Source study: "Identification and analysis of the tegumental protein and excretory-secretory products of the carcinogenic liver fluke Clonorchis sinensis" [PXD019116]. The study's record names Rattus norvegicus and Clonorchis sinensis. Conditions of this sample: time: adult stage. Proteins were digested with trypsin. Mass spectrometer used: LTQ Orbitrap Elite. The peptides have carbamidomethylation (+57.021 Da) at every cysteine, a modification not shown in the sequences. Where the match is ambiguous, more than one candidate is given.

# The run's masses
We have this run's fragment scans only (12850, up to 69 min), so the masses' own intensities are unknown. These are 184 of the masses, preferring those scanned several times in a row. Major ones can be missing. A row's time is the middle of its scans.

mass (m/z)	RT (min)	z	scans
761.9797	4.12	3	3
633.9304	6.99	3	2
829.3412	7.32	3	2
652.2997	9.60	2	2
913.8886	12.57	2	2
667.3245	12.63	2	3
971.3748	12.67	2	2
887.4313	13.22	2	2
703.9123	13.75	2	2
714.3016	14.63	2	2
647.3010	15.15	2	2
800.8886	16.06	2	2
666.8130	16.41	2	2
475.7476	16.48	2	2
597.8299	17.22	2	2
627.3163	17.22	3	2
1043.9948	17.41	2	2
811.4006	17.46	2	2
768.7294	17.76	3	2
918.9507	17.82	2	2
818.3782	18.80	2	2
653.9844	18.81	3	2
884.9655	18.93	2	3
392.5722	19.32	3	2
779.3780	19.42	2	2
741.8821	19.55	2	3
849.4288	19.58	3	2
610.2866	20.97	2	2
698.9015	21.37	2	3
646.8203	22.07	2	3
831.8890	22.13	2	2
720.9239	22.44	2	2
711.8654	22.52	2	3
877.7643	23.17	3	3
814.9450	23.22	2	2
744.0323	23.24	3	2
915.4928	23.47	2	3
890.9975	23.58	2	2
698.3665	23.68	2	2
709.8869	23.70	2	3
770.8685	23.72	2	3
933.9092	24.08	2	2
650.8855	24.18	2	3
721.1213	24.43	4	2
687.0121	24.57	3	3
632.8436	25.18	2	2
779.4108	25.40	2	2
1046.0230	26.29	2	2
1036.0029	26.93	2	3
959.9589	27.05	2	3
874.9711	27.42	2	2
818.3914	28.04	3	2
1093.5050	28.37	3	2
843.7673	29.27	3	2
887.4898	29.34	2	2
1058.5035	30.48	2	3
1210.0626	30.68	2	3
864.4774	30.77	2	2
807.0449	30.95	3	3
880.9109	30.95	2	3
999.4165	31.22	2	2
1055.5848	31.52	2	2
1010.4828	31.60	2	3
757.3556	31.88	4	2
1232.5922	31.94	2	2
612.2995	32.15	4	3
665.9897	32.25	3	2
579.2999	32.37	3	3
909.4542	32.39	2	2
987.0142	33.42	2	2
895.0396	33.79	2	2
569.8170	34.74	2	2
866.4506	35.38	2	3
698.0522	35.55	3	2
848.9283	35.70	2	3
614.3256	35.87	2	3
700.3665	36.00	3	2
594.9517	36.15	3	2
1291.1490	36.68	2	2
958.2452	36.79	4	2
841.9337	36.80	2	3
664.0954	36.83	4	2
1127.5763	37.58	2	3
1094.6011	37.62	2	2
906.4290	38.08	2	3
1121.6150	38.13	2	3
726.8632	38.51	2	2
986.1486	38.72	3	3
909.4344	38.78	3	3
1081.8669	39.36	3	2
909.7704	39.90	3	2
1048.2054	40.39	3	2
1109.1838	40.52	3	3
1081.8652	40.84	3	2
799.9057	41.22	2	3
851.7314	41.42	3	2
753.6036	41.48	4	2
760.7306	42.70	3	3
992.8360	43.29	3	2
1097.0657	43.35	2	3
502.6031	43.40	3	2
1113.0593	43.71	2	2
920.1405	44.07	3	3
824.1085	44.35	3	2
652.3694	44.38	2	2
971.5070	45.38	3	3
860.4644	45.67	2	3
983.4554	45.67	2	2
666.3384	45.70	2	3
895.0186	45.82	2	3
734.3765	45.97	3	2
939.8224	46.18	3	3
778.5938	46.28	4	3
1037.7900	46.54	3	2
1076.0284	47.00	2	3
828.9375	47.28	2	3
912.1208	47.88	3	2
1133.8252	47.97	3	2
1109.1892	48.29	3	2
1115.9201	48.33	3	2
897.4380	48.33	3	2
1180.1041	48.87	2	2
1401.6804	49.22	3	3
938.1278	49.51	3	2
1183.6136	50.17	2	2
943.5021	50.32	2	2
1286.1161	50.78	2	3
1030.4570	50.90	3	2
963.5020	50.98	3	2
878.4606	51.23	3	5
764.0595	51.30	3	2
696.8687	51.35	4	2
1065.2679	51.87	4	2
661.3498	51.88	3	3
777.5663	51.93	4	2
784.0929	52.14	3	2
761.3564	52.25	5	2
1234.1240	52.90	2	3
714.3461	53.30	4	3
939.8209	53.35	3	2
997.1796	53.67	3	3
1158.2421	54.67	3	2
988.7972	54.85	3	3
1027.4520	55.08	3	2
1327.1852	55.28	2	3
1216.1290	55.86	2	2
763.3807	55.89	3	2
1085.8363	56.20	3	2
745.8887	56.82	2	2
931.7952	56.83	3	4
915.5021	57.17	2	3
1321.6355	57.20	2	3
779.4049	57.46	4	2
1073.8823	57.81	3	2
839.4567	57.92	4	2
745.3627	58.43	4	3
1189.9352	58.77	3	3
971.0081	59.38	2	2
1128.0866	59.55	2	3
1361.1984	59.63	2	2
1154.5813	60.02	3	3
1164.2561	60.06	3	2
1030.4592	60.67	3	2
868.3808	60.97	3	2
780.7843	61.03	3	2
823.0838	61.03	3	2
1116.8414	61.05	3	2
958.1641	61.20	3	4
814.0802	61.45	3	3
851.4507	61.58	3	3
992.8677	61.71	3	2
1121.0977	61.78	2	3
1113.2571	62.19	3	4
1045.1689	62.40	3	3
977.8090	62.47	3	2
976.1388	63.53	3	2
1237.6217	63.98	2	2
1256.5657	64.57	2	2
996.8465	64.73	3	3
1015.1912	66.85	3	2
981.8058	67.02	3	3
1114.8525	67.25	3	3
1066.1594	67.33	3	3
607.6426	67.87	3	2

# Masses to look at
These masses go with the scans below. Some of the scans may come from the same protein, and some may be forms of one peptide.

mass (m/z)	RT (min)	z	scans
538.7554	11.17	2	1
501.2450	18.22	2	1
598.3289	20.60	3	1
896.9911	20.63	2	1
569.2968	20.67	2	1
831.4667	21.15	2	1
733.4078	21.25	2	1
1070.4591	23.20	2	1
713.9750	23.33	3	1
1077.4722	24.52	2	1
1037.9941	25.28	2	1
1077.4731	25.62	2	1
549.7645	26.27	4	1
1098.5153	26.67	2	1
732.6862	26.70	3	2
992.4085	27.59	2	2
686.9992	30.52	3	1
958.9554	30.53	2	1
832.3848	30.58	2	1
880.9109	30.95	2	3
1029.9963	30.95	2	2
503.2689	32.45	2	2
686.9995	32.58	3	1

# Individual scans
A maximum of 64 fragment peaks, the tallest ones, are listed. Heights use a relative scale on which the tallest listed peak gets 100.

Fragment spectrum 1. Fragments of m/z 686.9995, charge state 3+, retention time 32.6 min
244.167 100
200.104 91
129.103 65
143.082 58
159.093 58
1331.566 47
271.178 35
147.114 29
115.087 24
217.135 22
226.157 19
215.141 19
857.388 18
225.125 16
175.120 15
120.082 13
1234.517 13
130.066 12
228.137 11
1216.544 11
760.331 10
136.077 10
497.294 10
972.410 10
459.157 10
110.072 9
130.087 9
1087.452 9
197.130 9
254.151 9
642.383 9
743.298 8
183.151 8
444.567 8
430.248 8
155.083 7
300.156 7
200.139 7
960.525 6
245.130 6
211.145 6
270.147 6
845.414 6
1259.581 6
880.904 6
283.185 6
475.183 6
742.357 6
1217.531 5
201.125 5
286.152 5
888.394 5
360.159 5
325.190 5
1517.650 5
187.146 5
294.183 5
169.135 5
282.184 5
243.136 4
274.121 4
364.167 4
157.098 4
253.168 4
Best hit: AAGVPFDDERIPMDDWPK
Estimated confidence: fairly high
Peak labels: 115.087 a2+, 120.082 F immonium, 129.103 y1-H2O+, 130.087 y1-NH3+, 143.082 b2+, 147.114 y1+, 157.098 int GV, 159.093 W immonium, 169.135 int VP-CO, 183.151 int IP-CO, 197.130 int VP, 200.104 b3+, 211.145 int IP, 217.135 int PF-CO, 226.157 y2-H2O+, 228.137 int AGV, 244.167 y2+, 245.130 int PF, 254.151 int GVP, 286.152 int ER, 325.190 int AGVP, 360.159 int PFD, 430.248 y3+, 459.157 int PMDD, 475.183 int PFDD, 760.331 int PFDDER, 880.904 y14++, 888.394 y7+

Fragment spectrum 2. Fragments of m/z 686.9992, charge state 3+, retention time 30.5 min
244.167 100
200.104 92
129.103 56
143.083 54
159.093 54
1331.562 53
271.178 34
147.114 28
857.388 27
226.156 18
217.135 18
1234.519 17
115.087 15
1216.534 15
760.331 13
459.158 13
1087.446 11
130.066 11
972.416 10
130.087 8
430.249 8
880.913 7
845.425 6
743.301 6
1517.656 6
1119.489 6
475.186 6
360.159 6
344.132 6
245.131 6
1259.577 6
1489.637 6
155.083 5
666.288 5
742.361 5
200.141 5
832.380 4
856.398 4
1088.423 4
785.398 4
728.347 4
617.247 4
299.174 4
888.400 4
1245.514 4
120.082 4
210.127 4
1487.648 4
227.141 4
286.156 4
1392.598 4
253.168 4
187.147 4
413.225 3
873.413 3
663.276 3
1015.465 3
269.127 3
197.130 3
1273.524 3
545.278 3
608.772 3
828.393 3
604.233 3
Same precursor as scan 1, but 2 min earlier. The peaks in common include scan 1's b2+, b3+, y1+, y2+, y3+, y7+ and y14++.
Best hit: AAGVPFDDERIPMDDWPK
Estimated confidence: high
Peak labels: 115.087 a2+, 120.082 F immonium, 129.103 y1-H2O+, 130.087 y1-NH3+, 143.083 b2+, 147.114 y1+, 159.093 W immonium, 197.130 int VP, 200.104 b3+, 217.135 int PF-CO, 226.156 y2-H2O+, 227.141 y2-NH3+, 244.167 y2+, 245.131 int PF, 271.178 a4+, 286.156 int ER, 299.174 b4+, 344.132 int PMD, 360.159 int PFD, 413.225 y3-NH3+, 430.249 y3+, 459.158 int PMDD, 475.186 int PFDD, 545.278 y4+, 604.233 int PFDDE, 760.331 int PFDDER, 832.380 y13++, 880.913 y14++, 888.400 y7+

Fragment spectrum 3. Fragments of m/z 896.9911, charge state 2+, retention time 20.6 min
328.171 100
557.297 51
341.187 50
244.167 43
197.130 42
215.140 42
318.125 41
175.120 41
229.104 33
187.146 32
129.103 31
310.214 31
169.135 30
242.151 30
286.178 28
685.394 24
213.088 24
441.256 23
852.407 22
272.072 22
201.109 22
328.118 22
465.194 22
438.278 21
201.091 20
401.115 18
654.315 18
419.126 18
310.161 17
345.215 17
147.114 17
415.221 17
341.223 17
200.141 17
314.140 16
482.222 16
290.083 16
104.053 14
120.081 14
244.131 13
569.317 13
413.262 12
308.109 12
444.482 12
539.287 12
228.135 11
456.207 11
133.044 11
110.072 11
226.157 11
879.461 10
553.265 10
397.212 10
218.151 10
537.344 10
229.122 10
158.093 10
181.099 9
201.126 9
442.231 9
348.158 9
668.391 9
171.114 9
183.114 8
Best hit: MPVLQVIDPDKPDTPK
Estimated confidence: high
Peak labels: 104.053 M immonium, 129.103 y1-H2O+, 147.114 y1+, 201.109 a2+, 226.157 y2-H2O+, 229.104 b2+, 244.167 y2+, 310.161 b3-H2O+, 310.214 int PVL, 328.118 int DPD, 328.171 b3+, 341.187 int PDK, 341.223 int VLQ, 345.215 y3+, 413.262 a4+, 441.256 b4+, 442.231 y4-H2O+, 537.344 int PVLQV, 539.287 y5-H2O+, 553.265 int PDKPD, 557.297 y5+, 569.317 b5+, 654.315 int PDKPDT, 668.391 b6+, 685.394 y6+

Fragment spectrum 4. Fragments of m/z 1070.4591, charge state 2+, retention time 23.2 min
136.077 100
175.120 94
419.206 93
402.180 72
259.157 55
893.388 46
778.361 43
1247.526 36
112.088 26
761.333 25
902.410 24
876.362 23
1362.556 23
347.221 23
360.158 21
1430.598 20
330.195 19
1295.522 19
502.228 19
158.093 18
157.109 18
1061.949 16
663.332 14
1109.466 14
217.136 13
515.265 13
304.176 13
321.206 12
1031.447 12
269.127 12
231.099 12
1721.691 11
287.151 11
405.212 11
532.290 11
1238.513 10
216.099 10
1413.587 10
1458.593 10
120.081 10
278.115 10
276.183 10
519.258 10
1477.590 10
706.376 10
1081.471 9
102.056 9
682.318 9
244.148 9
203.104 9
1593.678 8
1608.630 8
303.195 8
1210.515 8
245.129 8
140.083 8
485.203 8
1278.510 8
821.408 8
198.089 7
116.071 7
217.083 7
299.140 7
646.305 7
Best hit: RFDLMDDSEEGYYNTER
Estimated confidence: high
Peak labels: 102.056 E immonium, 112.088 R-NH3 immonium, 120.081 F immonium, 136.077 Y immonium, 157.109 y1-H2O+, 158.093 y1-NH3+, 175.120 y1+, 198.089 int NT-H2O, 203.104 int TE-CO, 216.099 int NT, 217.083 int SE, 231.099 int TE, 276.183 a2+, 278.115 int YN, 287.151 b2-NH3+, 304.176 b2+, 360.158 int DLM, 402.180 b3-NH3+, 405.212 y3+, 419.206 b3+, 502.228 y4-NH3+, 515.265 b4-NH3+, 519.258 y4+, 532.290 b4+, 646.305 b5-NH3+, 663.332 b5+, 682.318 y5+, 761.333 b6-NH3+, 778.361 b6+, 876.362 b7-NH3+, 893.388 b7+, 902.410 y7+, 1031.447 y8+, 1061.949 precursor-NH3++, 1081.471 a9+, 1109.466 b9+, 1210.515 a10+, 1238.513 b10+, 1247.526 y10+, 1278.510 b11-NH3+, 1295.522 b11+, 1362.556 y11+, 1430.598 a12+, 1458.593 b12+, 1477.590 y12+, 1608.630 y13+, 1721.691 y14+

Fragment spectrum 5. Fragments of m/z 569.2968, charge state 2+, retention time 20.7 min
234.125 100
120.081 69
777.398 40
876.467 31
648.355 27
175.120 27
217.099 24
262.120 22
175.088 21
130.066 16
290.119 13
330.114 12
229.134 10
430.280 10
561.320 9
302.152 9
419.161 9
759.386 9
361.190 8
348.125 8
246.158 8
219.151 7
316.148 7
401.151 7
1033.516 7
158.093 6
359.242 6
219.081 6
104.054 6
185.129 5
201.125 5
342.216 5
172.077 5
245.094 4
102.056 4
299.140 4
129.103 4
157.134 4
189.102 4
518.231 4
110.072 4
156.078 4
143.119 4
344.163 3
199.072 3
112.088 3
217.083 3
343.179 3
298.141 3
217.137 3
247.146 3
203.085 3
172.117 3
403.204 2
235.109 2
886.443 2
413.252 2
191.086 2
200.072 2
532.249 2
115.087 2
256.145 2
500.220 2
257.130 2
Best hit: NFVESMAIAR
Estimated confidence: high
Peak labels: 102.056 E immonium, 104.054 M immonium, 112.088 R-NH3 immonium, 120.081 F immonium, 157.134 int AI-CO, 158.093 y1-NH3+, 175.120 y1+, 185.129 int AI, 191.086 int SM-CO, 199.072 int ES-H2O, 203.085 int MA, 217.083 int ES, 219.081 int SM, 219.151 int FV-CO, 234.125 a2+, 245.094 b2-NH3+, 246.158 y2+, 247.146 int FV, 262.120 b2+, 290.119 int SMA, 330.114 int ESM-H2O, 342.216 y3-NH3+, 343.179 b3-H2O+, 344.163 b3-NH3+, 348.125 int ESM, 359.242 y3+, 361.190 b3+, 403.204 int SMAI, 413.252 y4-NH3+, 419.161 int ESMA, 430.280 y4+, 561.320 y5+, 648.355 y6+, 759.386 y7-H2O+, 777.398 y7+, 876.467 y8+

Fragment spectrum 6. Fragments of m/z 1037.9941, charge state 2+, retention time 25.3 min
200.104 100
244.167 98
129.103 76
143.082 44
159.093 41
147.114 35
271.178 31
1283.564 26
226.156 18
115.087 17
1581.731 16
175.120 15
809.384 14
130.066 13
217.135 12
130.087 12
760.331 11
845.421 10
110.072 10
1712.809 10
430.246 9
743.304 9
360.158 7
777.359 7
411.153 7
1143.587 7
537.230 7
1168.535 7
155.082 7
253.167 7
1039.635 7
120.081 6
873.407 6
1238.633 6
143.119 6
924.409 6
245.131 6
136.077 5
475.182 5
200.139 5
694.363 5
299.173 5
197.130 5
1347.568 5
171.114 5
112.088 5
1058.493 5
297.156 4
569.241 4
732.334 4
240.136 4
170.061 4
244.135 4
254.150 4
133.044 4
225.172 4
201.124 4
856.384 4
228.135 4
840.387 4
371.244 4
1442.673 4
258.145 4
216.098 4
Compared with scan 1, this peptide measures about 16.00 Da heavier. Shared peaks include that scan's b2+, b3+, y1+, y2+ and y3+.
Best hit: AAGVPFDDERIPM(ox)DDWPK
Estimated confidence: medium
Peak labels: 112.088 R-NH3 immonium, 115.087 a2+, 120.081 F immonium, 129.103 y1-H2O+, 130.087 y1-NH3+, 143.082 b2+, 147.114 y1+, 159.093 W immonium, 197.130 int VP, 200.104 b3+, 217.135 int PF-CO, 226.156 y2-H2O+, 228.135 int AGV, 244.167 y2+, 245.131 int PF, 254.150 int GVP, 271.178 a4+, 299.173 b4+, 360.158 int PFD, 430.246 y3+, 475.182 int PFDD, 760.331 int PFDDER, 1058.493 b10+, 1581.731 b15-CH4SO+, 1712.809 y14-CH4SO+

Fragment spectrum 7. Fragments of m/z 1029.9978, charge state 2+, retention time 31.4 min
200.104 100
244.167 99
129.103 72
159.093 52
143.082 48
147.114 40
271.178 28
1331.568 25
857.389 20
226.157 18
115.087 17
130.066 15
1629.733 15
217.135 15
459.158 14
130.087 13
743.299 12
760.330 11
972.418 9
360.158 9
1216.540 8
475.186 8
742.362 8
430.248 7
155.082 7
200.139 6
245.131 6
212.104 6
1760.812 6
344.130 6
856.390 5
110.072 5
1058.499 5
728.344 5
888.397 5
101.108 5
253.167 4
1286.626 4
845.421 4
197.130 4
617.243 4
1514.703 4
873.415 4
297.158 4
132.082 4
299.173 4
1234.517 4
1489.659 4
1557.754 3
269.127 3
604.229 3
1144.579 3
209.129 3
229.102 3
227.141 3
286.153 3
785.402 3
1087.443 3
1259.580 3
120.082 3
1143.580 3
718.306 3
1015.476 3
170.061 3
The same neutral mass as scan 1, at another charge. The peaks in common include scan 1's b2+, b3+, y1+, y2+, y3+ and y7+.
Best hit: AAGVPFDDERIPMDDWPK
Estimated confidence: high
Peak labels: 101.108 K immonium, 115.087 a2+, 120.082 F immonium, 129.103 y1-H2O+, 130.087 y1-NH3+, 143.082 b2+, 147.114 y1+, 159.093 W immonium, 197.130 int VP, 200.104 b3+, 217.135 int PF-CO, 226.157 y2-H2O+, 227.141 y2-NH3+, 229.102 int PM, 244.167 y2+, 245.131 int PF, 271.178 a4+, 286.153 int ER, 299.173 b4+, 344.130 int PMD, 360.158 int PFD, 430.248 y3+, 459.158 int PMDD, 475.186 int PFDD, 604.229 int PFDDE, 760.330 int PFDDER, 888.397 y7+, 1058.499 b10+, 1286.626 y10+, 1514.703 b14+, 1629.733 b15+, 1760.812 y14+

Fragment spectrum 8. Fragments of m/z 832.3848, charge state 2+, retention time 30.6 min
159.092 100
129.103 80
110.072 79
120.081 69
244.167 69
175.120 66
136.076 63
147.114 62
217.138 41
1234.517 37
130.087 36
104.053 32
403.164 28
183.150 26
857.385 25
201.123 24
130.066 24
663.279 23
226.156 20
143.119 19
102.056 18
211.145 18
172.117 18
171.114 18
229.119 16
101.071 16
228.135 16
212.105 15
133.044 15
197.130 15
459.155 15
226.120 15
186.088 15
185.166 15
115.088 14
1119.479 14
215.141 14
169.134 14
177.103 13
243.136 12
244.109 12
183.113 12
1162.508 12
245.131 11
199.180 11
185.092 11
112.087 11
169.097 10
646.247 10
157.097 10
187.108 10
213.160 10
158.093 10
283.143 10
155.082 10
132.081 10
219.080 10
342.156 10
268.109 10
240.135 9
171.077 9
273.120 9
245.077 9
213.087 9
Compared with scan 7, the neutral mass is about 395.23 Da lighter. Shared peaks include that scan's y1+ and y2+. Moved by the same mass: that scan's b10+ to 663.279 (b5+ here), b14+ to 1119.479 (b9+ here), b15+ to 1234.517 (b10+ here).
Best hit: FDDERIPMDDWPK
Estimated confidence: medium
Peak labels: 102.056 E immonium, 104.053 M immonium, 112.087 R-NH3 immonium, 120.081 F immonium, 129.103 y1-H2O+, 130.087 y1-NH3+, 147.114 y1+, 159.092 W immonium, 226.156 y2-H2O+, 244.167 y2+, 459.155 int PMDD, 646.247 b5-NH3+, 663.279 b5+, 1119.479 b9+, 1234.517 b10+

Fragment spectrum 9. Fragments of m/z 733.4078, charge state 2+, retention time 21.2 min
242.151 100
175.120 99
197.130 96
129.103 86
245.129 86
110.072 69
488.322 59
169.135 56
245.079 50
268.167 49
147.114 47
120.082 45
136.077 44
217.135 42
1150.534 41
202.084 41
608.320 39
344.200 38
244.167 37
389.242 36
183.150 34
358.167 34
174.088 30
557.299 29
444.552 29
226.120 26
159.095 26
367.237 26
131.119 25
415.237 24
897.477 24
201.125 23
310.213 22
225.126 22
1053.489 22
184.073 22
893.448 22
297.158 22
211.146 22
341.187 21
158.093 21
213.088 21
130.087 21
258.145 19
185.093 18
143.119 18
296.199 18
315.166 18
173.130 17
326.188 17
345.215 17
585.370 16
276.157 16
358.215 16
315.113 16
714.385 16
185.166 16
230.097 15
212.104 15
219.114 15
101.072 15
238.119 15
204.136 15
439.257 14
Against scan 3, the neutral mass is about 327.17 Da lighter. The peaks in common include that scan's y1+, y2+, y3+ and y5+. Shifted by that mass: scan 3's b5+ to 242.151 (b2+ here).
Best hit: LQVIDPDKPDTPK
Estimated confidence: medium
Peak labels: 101.072 Q immonium, 129.103 y1-H2O+, 130.087 y1-NH3+, 147.114 y1+, 225.126 b2-NH3+, 242.151 b2+, 244.167 y2+, 345.215 y3+, 557.299 y5+, 897.477 y8+

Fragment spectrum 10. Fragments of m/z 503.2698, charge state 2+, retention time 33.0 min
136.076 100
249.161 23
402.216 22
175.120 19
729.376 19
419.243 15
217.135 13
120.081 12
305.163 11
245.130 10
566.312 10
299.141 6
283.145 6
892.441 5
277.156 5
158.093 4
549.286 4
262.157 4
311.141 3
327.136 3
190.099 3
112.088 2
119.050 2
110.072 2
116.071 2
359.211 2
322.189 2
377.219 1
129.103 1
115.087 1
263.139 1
Best hit: LYYFPFR
Estimated confidence: high
Peak labels: 112.088 R-NH3 immonium, 120.081 F immonium, 136.076 Y immonium, 158.093 y1-NH3+, 175.120 y1+, 217.135 int FP-CO, 245.130 int FP, 249.161 a2+, 277.156 b2+, 283.145 int YF-CO, 299.141 int YY-CO, 305.163 y2-NH3+, 311.141 int YF, 322.189 y2+, 327.136 int YY, 402.216 y3-NH3+, 419.243 y3+, 549.286 y4-NH3+, 566.312 y4+, 729.376 y5+, 892.441 y6+

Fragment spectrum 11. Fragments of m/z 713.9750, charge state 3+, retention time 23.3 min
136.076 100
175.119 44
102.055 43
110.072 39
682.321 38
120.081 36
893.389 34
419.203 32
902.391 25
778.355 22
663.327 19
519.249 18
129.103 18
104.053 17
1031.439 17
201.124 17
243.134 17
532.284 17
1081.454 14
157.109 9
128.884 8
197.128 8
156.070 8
The same neutral mass as scan 4, in a different charge state and at about the same time. The peaks in common include that scan's b5+, b6+, b7+, y1+, y4+, y5+, y7+ and y8+.
Best hit: RFDLMDDSEEGYYNTER
Estimated confidence: high
Peak labels: 102.055 E immonium, 104.053 M immonium, 120.081 F immonium, 136.076 Y immonium, 157.109 y1-H2O+, 175.119 y1+, 419.203 b3+, 519.249 y4+, 532.284 b4+, 663.327 b5+, 682.321 y5+, 778.355 b6+, 893.389 b7+, 902.391 y7+, 1031.439 y8+

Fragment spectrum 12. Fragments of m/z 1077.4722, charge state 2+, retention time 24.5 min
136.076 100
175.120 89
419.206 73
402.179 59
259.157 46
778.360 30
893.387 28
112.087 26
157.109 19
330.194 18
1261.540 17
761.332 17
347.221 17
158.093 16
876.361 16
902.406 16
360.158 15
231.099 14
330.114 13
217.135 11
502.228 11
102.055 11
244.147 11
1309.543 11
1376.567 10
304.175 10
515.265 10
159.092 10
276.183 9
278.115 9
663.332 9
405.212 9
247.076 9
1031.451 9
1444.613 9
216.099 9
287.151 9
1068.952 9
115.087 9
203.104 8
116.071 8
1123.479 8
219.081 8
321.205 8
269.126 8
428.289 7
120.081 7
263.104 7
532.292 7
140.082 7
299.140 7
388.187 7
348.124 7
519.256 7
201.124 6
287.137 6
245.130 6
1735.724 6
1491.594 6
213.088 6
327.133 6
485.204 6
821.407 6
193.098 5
Best hit: RFDLMDDTEEGYYNTER
Estimated confidence: high
Peak labels: 102.055 E immonium, 112.087 R-NH3 immonium, 120.081 F immonium, 136.076 Y immonium, 157.109 y1-H2O+, 158.093 y1-NH3+, 175.120 y1+, 203.104 int TE-CO, 213.088 int TE-H2O, 216.099 int NT, 219.081 int MD-CO, 231.099 int TE, 247.076 int MD, 263.104 int FD, 276.183 a2+, 278.115 int YN, 287.137 y2-NH3+, 287.151 b2-NH3+, 299.140 int YY-CO, 304.175 b2+, 327.133 int YY, 360.158 int DLM, 388.187 y3-NH3+, 402.179 b3-NH3+, 405.212 y3+, 419.206 b3+, 502.228 y4-NH3+, 515.265 b4-NH3+, 519.256 y4+, 532.292 b4+, 663.332 b5+, 761.332 b6-NH3+, 778.360 b6+, 876.361 b7-NH3+, 893.387 b7+, 902.406 y7+, 1031.451 y8+, 1068.952 precursor-NH3++, 1123.479 b9+, 1261.540 y10+, 1309.543 b11+, 1376.567 y11+, 1491.594 y12+, 1735.724 y14+

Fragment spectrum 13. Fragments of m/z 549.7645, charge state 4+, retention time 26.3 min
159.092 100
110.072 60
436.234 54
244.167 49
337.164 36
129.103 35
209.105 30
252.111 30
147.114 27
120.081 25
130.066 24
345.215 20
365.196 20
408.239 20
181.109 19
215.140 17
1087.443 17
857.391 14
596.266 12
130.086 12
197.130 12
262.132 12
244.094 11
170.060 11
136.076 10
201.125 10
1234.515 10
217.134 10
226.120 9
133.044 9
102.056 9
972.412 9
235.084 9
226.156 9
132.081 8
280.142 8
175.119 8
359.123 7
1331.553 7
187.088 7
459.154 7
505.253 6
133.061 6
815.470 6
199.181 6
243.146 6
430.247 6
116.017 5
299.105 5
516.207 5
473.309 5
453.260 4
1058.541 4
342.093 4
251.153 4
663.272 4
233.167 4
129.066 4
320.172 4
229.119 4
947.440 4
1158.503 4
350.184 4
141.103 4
Compared with scan 7, this peptide measures about 137.05 Da heavier. Shared peaks include scan 7's y1+, y2+ and y3+.
Best hit: HAAGVPFDDERIPMDDWPK
Estimated confidence: fairly high
Peak labels: 102.056 E immonium, 110.072 H immonium, 120.081 F immonium, 129.066 int AG, 129.103 y1-H2O+, 130.086 y1-NH3+, 147.114 y1+, 159.092 W immonium, 181.109 a2+, 197.130 int VP, 209.105 b2+, 226.156 y2-H2O+, 244.167 y2+, 262.132 b3-H2O+, 280.142 b3+, 337.164 b4+, 408.239 a5+, 430.247 y3+, 436.234 b5+, 459.154 int PMDD, 516.207 int DDER

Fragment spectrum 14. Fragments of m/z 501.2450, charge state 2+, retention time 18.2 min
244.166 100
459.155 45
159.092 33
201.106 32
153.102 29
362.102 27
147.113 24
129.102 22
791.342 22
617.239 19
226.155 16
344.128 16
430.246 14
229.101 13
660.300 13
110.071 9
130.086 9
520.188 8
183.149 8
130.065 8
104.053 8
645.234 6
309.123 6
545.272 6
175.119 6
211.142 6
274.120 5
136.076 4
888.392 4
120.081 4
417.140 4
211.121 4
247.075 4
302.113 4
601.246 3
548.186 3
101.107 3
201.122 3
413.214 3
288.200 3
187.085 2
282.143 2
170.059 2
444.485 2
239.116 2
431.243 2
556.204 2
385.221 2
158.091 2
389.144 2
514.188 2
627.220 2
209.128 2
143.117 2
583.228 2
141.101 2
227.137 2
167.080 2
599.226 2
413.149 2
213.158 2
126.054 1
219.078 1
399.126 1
Against scan 2, this peptide measures about 1057.50 Da lighter. Recurring here: scan 2's y1+, y2+, y3+, y4+ and y7+.
Best hit: IPMDDWPK
Estimated confidence: high
Peak labels: 101.107 K immonium, 104.053 M immonium, 129.102 y1-H2O+, 130.086 y1-NH3+, 147.113 y1+, 159.092 W immonium, 183.149 a2+, 201.106 int PM-CO, 211.142 b2+, 219.078 int MD-CO, 226.155 y2-H2O+, 227.137 y2-NH3+, 229.101 int PM, 244.166 y2+, 247.075 int MD, 274.120 int DW-CO, 302.113 int DW, 344.128 int PMD, 362.102 int MDD, 413.214 y3-NH3+, 417.140 int DDW, 430.246 y3+, 459.155 int PMDD, 545.272 y4+, 645.234 int PMDDW, 660.300 y5+, 791.342 y6+, 888.392 y7+

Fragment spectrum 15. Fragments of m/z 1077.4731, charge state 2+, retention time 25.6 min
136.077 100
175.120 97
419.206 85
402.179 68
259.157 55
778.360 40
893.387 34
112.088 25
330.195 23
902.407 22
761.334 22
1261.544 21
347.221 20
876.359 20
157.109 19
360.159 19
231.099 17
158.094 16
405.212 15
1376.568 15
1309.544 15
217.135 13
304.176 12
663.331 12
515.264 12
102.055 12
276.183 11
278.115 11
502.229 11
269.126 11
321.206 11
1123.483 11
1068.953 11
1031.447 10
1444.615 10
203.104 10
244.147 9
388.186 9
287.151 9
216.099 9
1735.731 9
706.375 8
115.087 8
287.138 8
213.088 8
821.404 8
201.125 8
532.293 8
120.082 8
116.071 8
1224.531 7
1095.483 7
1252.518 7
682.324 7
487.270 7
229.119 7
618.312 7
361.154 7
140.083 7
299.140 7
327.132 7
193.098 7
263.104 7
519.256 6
Same precursor as scan 12. Shared peaks include that scan's y1+, y3+, y4+, y7+, y8+, y10+, y11+ and y14+.
Best hit: RFDLMDDTEEGYYNTER
Estimated confidence: high
Peak labels: 102.055 E immonium, 112.088 R-NH3 immonium, 120.082 F immonium, 136.077 Y immonium, 157.109 y1-H2O+, 158.094 y1-NH3+, 175.120 y1+, 201.125 int DL-CO, 203.104 int TE-CO, 213.088 int TE-H2O, 216.099 int NT, 229.119 int DL, 231.099 int TE, 263.104 int FD, 276.183 a2+, 278.115 int YN, 287.138 y2-NH3+, 287.151 b2-NH3+, 304.176 b2+, 360.159 int DLM, 388.186 y3-NH3+, 402.179 b3-NH3+, 405.212 y3+, 419.206 b3+, 502.229 y4-NH3+, 515.264 b4-NH3+, 519.256 y4+, 532.293 b4+, 663.331 b5+, 682.324 y5+, 761.334 b6-NH3+, 778.360 b6+, 876.359 b7-NH3+, 893.387 b7+, 902.407 y7+, 1031.447 y8+, 1068.953 precursor-NH3++, 1095.483 a9+, 1123.483 b9+, 1224.531 a10+, 1252.518 b10+, 1261.544 y10+, 1309.544 b11+, 1376.568 y11+, 1735.731 y14+

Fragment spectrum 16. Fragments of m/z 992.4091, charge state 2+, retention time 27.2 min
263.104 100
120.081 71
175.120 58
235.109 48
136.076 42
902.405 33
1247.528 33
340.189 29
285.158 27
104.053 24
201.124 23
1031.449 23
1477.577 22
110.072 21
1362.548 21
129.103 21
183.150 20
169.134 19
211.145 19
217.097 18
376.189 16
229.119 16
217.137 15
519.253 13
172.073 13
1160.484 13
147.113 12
Against scan 11, the neutral mass is about 156.10 Da lighter. Shared peaks include scan 11's y1+, y4+, y7+ and y8+. Moved by the same mass: scan 11's b3+ to 263.104 (b2+ here), b4+ to 376.189 (b3+ here).
Best hit: FDLMDDSEEGYYNTER
Estimated confidence: high
Peak labels: 104.053 M immonium, 120.081 F immonium, 136.076 Y immonium, 175.120 y1+, 201.124 int DL-CO, 229.119 int DL, 235.109 a2+, 263.104 b2+, 376.189 b3+, 519.253 y4+, 902.405 y7+, 1031.449 y8+, 1160.484 y9+, 1247.528 y10+, 1362.548 y11+, 1477.577 y12+

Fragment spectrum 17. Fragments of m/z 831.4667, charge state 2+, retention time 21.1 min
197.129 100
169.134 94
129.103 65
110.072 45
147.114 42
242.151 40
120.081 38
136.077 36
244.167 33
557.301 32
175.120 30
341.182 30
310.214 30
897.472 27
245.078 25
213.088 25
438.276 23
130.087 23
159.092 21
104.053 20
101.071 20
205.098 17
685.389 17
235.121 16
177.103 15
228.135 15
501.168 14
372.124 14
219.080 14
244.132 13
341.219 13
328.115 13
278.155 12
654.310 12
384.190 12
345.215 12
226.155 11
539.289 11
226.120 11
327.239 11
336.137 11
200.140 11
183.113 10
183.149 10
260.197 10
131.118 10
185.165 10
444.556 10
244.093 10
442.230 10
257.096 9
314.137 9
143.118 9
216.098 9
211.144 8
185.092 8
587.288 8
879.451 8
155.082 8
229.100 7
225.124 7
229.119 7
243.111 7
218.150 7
Against scan 3, this peptide measures about 131.05 Da lighter. Shared peaks include that scan's y1+, y2+, y3+, y5+ and y6+. Moved by the same mass: that scan's b4+ to 310.214 (b3+ here), b5+ to 438.276 (b4+ here).
Best hit: PVLQVIDPDKPDTPK
Estimated confidence: high
Peak labels: 101.071 Q immonium, 129.103 y1-H2O+, 130.087 y1-NH3+, 147.114 y1+, 169.134 a2+, 197.129 b2+, 226.155 y2-H2O+, 244.167 y2+, 310.214 b3+, 314.137 int PDT, 328.115 int DPD, 341.182 int PDK, 341.219 int VLQ, 345.215 y3+, 438.276 b4+, 442.230 y4-H2O+, 539.289 y5-H2O+, 557.301 y5+, 654.310 int PDKPDT, 685.389 y6+, 897.472 y8+

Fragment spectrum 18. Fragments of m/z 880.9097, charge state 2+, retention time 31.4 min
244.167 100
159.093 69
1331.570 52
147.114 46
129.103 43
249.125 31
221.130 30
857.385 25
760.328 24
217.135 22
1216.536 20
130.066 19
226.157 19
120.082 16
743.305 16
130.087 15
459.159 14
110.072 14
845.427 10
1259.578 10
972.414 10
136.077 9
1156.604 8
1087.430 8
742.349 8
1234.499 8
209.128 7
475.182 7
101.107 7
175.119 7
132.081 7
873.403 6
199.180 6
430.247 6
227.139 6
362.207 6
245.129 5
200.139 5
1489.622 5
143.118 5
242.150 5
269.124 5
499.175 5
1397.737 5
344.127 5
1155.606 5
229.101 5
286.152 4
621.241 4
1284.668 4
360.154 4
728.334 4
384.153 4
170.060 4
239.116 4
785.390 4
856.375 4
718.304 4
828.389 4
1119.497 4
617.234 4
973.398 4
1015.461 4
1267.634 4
Compared with scan 2, the neutral mass is about 298.17 Da lighter. The peaks in common include that scan's y1+, y2+ and y3+.
Best hit: PFDDERIPMDDWPK
Estimated confidence: high
Peak labels: 101.107 K immonium, 120.082 F immonium, 129.103 y1-H2O+, 130.087 y1-NH3+, 147.114 y1+, 159.093 W immonium, 217.135 a2+, 226.157 y2-H2O+, 227.139 y2-NH3+, 229.101 int PM, 244.167 y2+, 245.129 b2+, 286.152 int ER, 344.127 int PMD, 360.154 b3+, 430.247 y3+, 459.159 int PMDD, 475.182 b4+, 743.305 b6-NH3+, 760.328 b6+, 856.375 b7-NH3+, 873.403 b7+, 1216.536 b10+, 1331.570 b11+

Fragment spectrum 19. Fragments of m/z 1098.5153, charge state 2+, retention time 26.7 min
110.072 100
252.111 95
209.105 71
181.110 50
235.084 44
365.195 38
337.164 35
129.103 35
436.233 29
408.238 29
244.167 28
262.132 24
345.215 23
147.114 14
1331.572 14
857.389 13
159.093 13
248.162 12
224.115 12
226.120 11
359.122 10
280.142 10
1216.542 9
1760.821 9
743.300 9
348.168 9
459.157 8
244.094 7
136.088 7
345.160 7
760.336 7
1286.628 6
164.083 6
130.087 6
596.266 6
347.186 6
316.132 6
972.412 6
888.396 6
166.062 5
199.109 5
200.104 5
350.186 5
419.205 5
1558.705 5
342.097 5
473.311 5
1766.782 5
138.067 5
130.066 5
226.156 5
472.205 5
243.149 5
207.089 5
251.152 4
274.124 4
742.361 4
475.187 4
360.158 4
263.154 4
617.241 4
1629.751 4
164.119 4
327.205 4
The same neutral mass as scan 13, in a different charge state and at about the same time. Shared peaks include that scan's b2+, b3+, b4+, b5+, y1+ and y2+.
Best hit: HAAGVPFDDERIPMDDWPK
Estimated confidence: high
Peak labels: 110.072 H immonium, 129.103 y1-H2O+, 130.087 y1-NH3+, 147.114 y1+, 159.093 W immonium, 181.110 a2+, 200.104 int AAG, 209.105 b2+, 226.156 y2-H2O+, 244.167 y2+, 262.132 b3-H2O+, 280.142 b3+, 337.164 b4+, 360.158 int PFD, 408.238 a5+, 436.233 b5+, 459.157 int PMDD, 475.187 int PFDD, 760.336 int PFDDER, 888.396 y7+, 1286.628 y10+, 1760.821 y14+, 1766.782 b16+

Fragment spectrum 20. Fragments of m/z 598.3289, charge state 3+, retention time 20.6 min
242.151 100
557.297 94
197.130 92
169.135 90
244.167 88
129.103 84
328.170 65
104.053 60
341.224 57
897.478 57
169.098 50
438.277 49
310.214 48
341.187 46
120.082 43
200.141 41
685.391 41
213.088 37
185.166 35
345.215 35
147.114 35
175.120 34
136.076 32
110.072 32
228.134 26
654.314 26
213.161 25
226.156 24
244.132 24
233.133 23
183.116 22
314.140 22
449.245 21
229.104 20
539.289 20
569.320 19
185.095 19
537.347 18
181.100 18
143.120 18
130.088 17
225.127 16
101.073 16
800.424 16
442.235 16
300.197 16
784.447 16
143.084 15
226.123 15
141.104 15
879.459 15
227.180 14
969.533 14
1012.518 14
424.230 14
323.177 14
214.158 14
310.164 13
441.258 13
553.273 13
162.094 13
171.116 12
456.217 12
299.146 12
The same neutral mass as scan 3, in a different charge state and at about the same time. The peaks in common include scan 3's b3+, b4+, b5+, y1+, y2+, y3+, y5+ and y6+.
Best hit: MPVLQVIDPDKPDTPK
Estimated confidence: high
Peak labels: 101.073 Q immonium, 104.053 M immonium, 129.103 y1-H2O+, 130.088 y1-NH3+, 147.114 y1+, 226.156 y2-H2O+, 229.104 b2+, 244.167 y2+, 310.164 b3-H2O+, 310.214 int PVL, 314.140 int PDT, 328.170 b3+, 341.187 int PDK, 341.224 int VLQ, 345.215 y3+, 438.277 int PVLQ, 441.258 b4+, 442.235 y4-H2O+, 449.245 y8++, 456.217 int DPDK, 537.347 int PVLQV, 539.289 y5-H2O+, 557.297 y5+, 569.320 b5+, 654.314 int PDKPDT, 685.391 y6+, 800.424 y7+, 879.459 b8-NH3+, 897.478 y8+, 1012.518 y9+

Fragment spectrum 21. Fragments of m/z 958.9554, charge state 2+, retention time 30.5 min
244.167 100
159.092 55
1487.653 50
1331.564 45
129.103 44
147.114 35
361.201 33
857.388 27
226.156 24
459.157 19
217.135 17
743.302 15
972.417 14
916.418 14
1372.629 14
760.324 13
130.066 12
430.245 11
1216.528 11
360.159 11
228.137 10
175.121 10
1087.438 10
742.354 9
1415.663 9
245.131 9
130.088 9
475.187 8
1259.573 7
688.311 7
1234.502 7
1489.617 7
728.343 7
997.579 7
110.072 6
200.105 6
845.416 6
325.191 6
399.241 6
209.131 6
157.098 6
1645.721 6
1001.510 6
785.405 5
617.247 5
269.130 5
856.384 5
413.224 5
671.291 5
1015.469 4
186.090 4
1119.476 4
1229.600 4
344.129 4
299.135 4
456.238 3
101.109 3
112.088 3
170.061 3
Compared with scan 2, this peptide measures about 142.08 Da lighter. The peaks in common include scan 2's y1+, y2+ and y3+. Shifted by that mass: that scan's b4+ to 157.098 (b2+ here).
Best hit: GVPFDDERIPMDDWPK
Estimated confidence: fairly high
Peak labels: 101.109 K immonium, 112.088 R-NH3 immonium, 129.103 a2+, 130.088 y1-NH3+, 147.114 y1+, 157.098 b2+, 159.092 W immonium, 217.135 int PF-CO, 226.156 a3+, 244.167 y2+, 245.131 int PF, 344.129 int PMD, 360.159 int PFD, 413.224 y3-NH3+, 430.245 y3+, 459.157 int PMDD, 475.187 int PFDD, 760.324 b7+, 916.418 b8+, 1372.629 b12+, 1487.653 b13+, 1645.721 y13-H2O+

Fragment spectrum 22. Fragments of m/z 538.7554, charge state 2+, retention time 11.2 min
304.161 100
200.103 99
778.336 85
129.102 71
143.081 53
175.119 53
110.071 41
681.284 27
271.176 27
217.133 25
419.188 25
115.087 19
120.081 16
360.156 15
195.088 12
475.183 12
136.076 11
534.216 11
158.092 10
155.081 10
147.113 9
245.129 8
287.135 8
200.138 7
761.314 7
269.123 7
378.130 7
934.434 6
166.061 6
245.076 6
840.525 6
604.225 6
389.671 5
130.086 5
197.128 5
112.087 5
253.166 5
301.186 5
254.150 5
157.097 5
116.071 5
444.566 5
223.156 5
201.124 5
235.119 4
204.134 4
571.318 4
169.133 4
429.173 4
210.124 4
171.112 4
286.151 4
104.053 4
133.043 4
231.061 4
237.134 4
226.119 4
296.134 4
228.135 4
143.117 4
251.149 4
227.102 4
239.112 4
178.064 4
Compared with scan 2, the neutral mass is about 982.48 Da lighter. The peaks in common include that scan's b2+ and b3+. Moved by the same mass, divided by the ion's charge: that scan's y14++ to 389.671 (y6++ here).
Best hit: AAGVPFDDER
Estimated confidence: high
Peak labels: 112.087 R-NH3 immonium, 115.087 a2+, 120.081 F immonium, 129.102 int GV-CO, 143.081 b2+, 157.097 int GV, 158.092 y1-NH3+, 169.133 int VP-CO, 175.119 y1+, 197.128 int VP, 200.103 b3+, 217.133 int PF-CO, 228.135 int AGV, 231.061 int DD, 245.076 int DE, 245.129 int PF, 254.150 int GVP, 286.151 y2-H2O+, 287.135 y2-NH3+, 304.161 y2+, 360.156 int PFD, 378.130 int FDD, 389.671 y6++, 419.188 y3+, 475.183 int PFDD, 534.216 y4+, 604.225 int PFDDE, 681.284 y5+, 761.314 y6-NH3+, 778.336 y6+, 934.434 y8+

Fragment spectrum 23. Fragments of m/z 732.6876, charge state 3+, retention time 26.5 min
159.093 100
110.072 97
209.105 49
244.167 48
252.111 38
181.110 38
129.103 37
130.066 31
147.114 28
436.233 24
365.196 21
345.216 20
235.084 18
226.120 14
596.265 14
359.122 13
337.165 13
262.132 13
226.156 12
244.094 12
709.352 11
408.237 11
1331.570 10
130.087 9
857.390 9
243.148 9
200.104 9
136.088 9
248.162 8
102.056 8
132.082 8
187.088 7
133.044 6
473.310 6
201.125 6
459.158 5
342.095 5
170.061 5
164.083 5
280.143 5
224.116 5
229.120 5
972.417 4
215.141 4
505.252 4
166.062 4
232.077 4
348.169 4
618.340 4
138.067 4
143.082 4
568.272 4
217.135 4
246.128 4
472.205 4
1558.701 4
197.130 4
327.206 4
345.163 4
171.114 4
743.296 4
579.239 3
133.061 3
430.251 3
The same neutral mass as scan 13, at another charge and at about the same time. Recurring here: scan 13's b2+, b3+, b4+, b5+, y1+, y2+ and y3+.
Best hit: HAAGVPFDDERIPMDDWPK
Estimated confidence: fairly high
Peak labels: 102.056 E immonium, 110.072 H immonium, 129.103 y1-H2O+, 130.087 y1-NH3+, 143.082 int AA, 147.114 y1+, 159.093 W immonium, 181.110 a2+, 197.130 int VP, 200.104 int AAG, 209.105 b2+, 226.156 y2-H2O+, 244.167 y2+, 262.132 b3-H2O+, 280.143 b3+, 337.165 b4+, 408.237 a5+, 430.251 y3+, 436.233 b5+, 459.158 int PMDD

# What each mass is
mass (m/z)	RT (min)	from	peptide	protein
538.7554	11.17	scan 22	AAGVPFDDER	Prostaglandin-H2 D-isomerase (H2KVT7)
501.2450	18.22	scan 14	IPMDDWPK	Prostaglandin-H2 D-isomerase (H2KVT7)
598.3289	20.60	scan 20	MPVLQVIDPDKPDTPK	Prostaglandin-H2 D-isomerase (H2KVT7)
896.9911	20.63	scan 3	MPVLQVIDPDKPDTPK	Prostaglandin-H2 D-isomerase (H2KVT7)
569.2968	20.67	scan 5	NFVESMAIAR	Prostaglandin-H2 D-isomerase (H2KVT7)
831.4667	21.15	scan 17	PVLQVIDPDKPDTPK	Prostaglandin-H2 D-isomerase (H2KVT7)
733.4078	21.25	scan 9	LQVIDPDKPDTPK (uncertain)	Prostaglandin-H2 D-isomerase (H2KVT7), if the peptide is right
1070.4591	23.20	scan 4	RFDLMDDSEEGYYNTER	a variant or close relative of Prostaglandin-H2 D-isomerase (H2KVT7)
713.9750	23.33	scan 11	RFDLMDDSEEGYYNTER	a variant or close relative of Prostaglandin-H2 D-isomerase (H2KVT7)
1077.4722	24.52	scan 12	RFDLMDDTEEGYYNTER	Prostaglandin-H2 D-isomerase (H2KVT7)
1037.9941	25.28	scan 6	AAGVPFDDERIPM(ox)DDWPK (uncertain)	Prostaglandin-H2 D-isomerase (H2KVT7), if the peptide is right
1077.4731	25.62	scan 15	RFDLMDDTEEGYYNTER	Prostaglandin-H2 D-isomerase (H2KVT7)
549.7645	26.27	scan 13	HAAGVPFDDERIPMDDWPK	Prostaglandin-H2 D-isomerase (H2KVT7)
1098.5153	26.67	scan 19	HAAGVPFDDERIPMDDWPK	Prostaglandin-H2 D-isomerase (H2KVT7)
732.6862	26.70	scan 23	HAAGVPFDDERIPMDDWPK	Prostaglandin-H2 D-isomerase (H2KVT7)
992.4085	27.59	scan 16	FDLMDDSEEGYYNTER	a variant or close relative of Prostaglandin-H2 D-isomerase (H2KVT7)
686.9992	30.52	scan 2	AAGVPFDDERIPMDDWPK	Prostaglandin-H2 D-isomerase (H2KVT7)
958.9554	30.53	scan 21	GVPFDDERIPMDDWPK	Prostaglandin-H2 D-isomerase (H2KVT7)
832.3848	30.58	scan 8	FDDERIPMDDWPK (uncertain)	Prostaglandin-H2 D-isomerase (H2KVT7), if the peptide is right
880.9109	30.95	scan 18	PFDDERIPMDDWPK	Prostaglandin-H2 D-isomerase (H2KVT7)
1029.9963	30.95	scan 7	AAGVPFDDERIPMDDWPK	Prostaglandin-H2 D-isomerase (H2KVT7)
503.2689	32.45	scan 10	LYYFPFR	Prostaglandin-H2 D-isomerase (H2KVT7)
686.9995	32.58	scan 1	AAGVPFDDERIPMDDWPK	Prostaglandin-H2 D-isomerase (H2KVT7)

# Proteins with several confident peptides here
- Scans 1, 2, 3, 4, 5, 7, 10, 11, 12, 13, 14, 15, 16, 17, 18, 19, 20, 21, 22 and 23: 13 peptides of Prostaglandin-H2 D-isomerase (CLF_113114, H2KVT7) or of its close relatives. Scans 6, 8 and 9 may belong here too.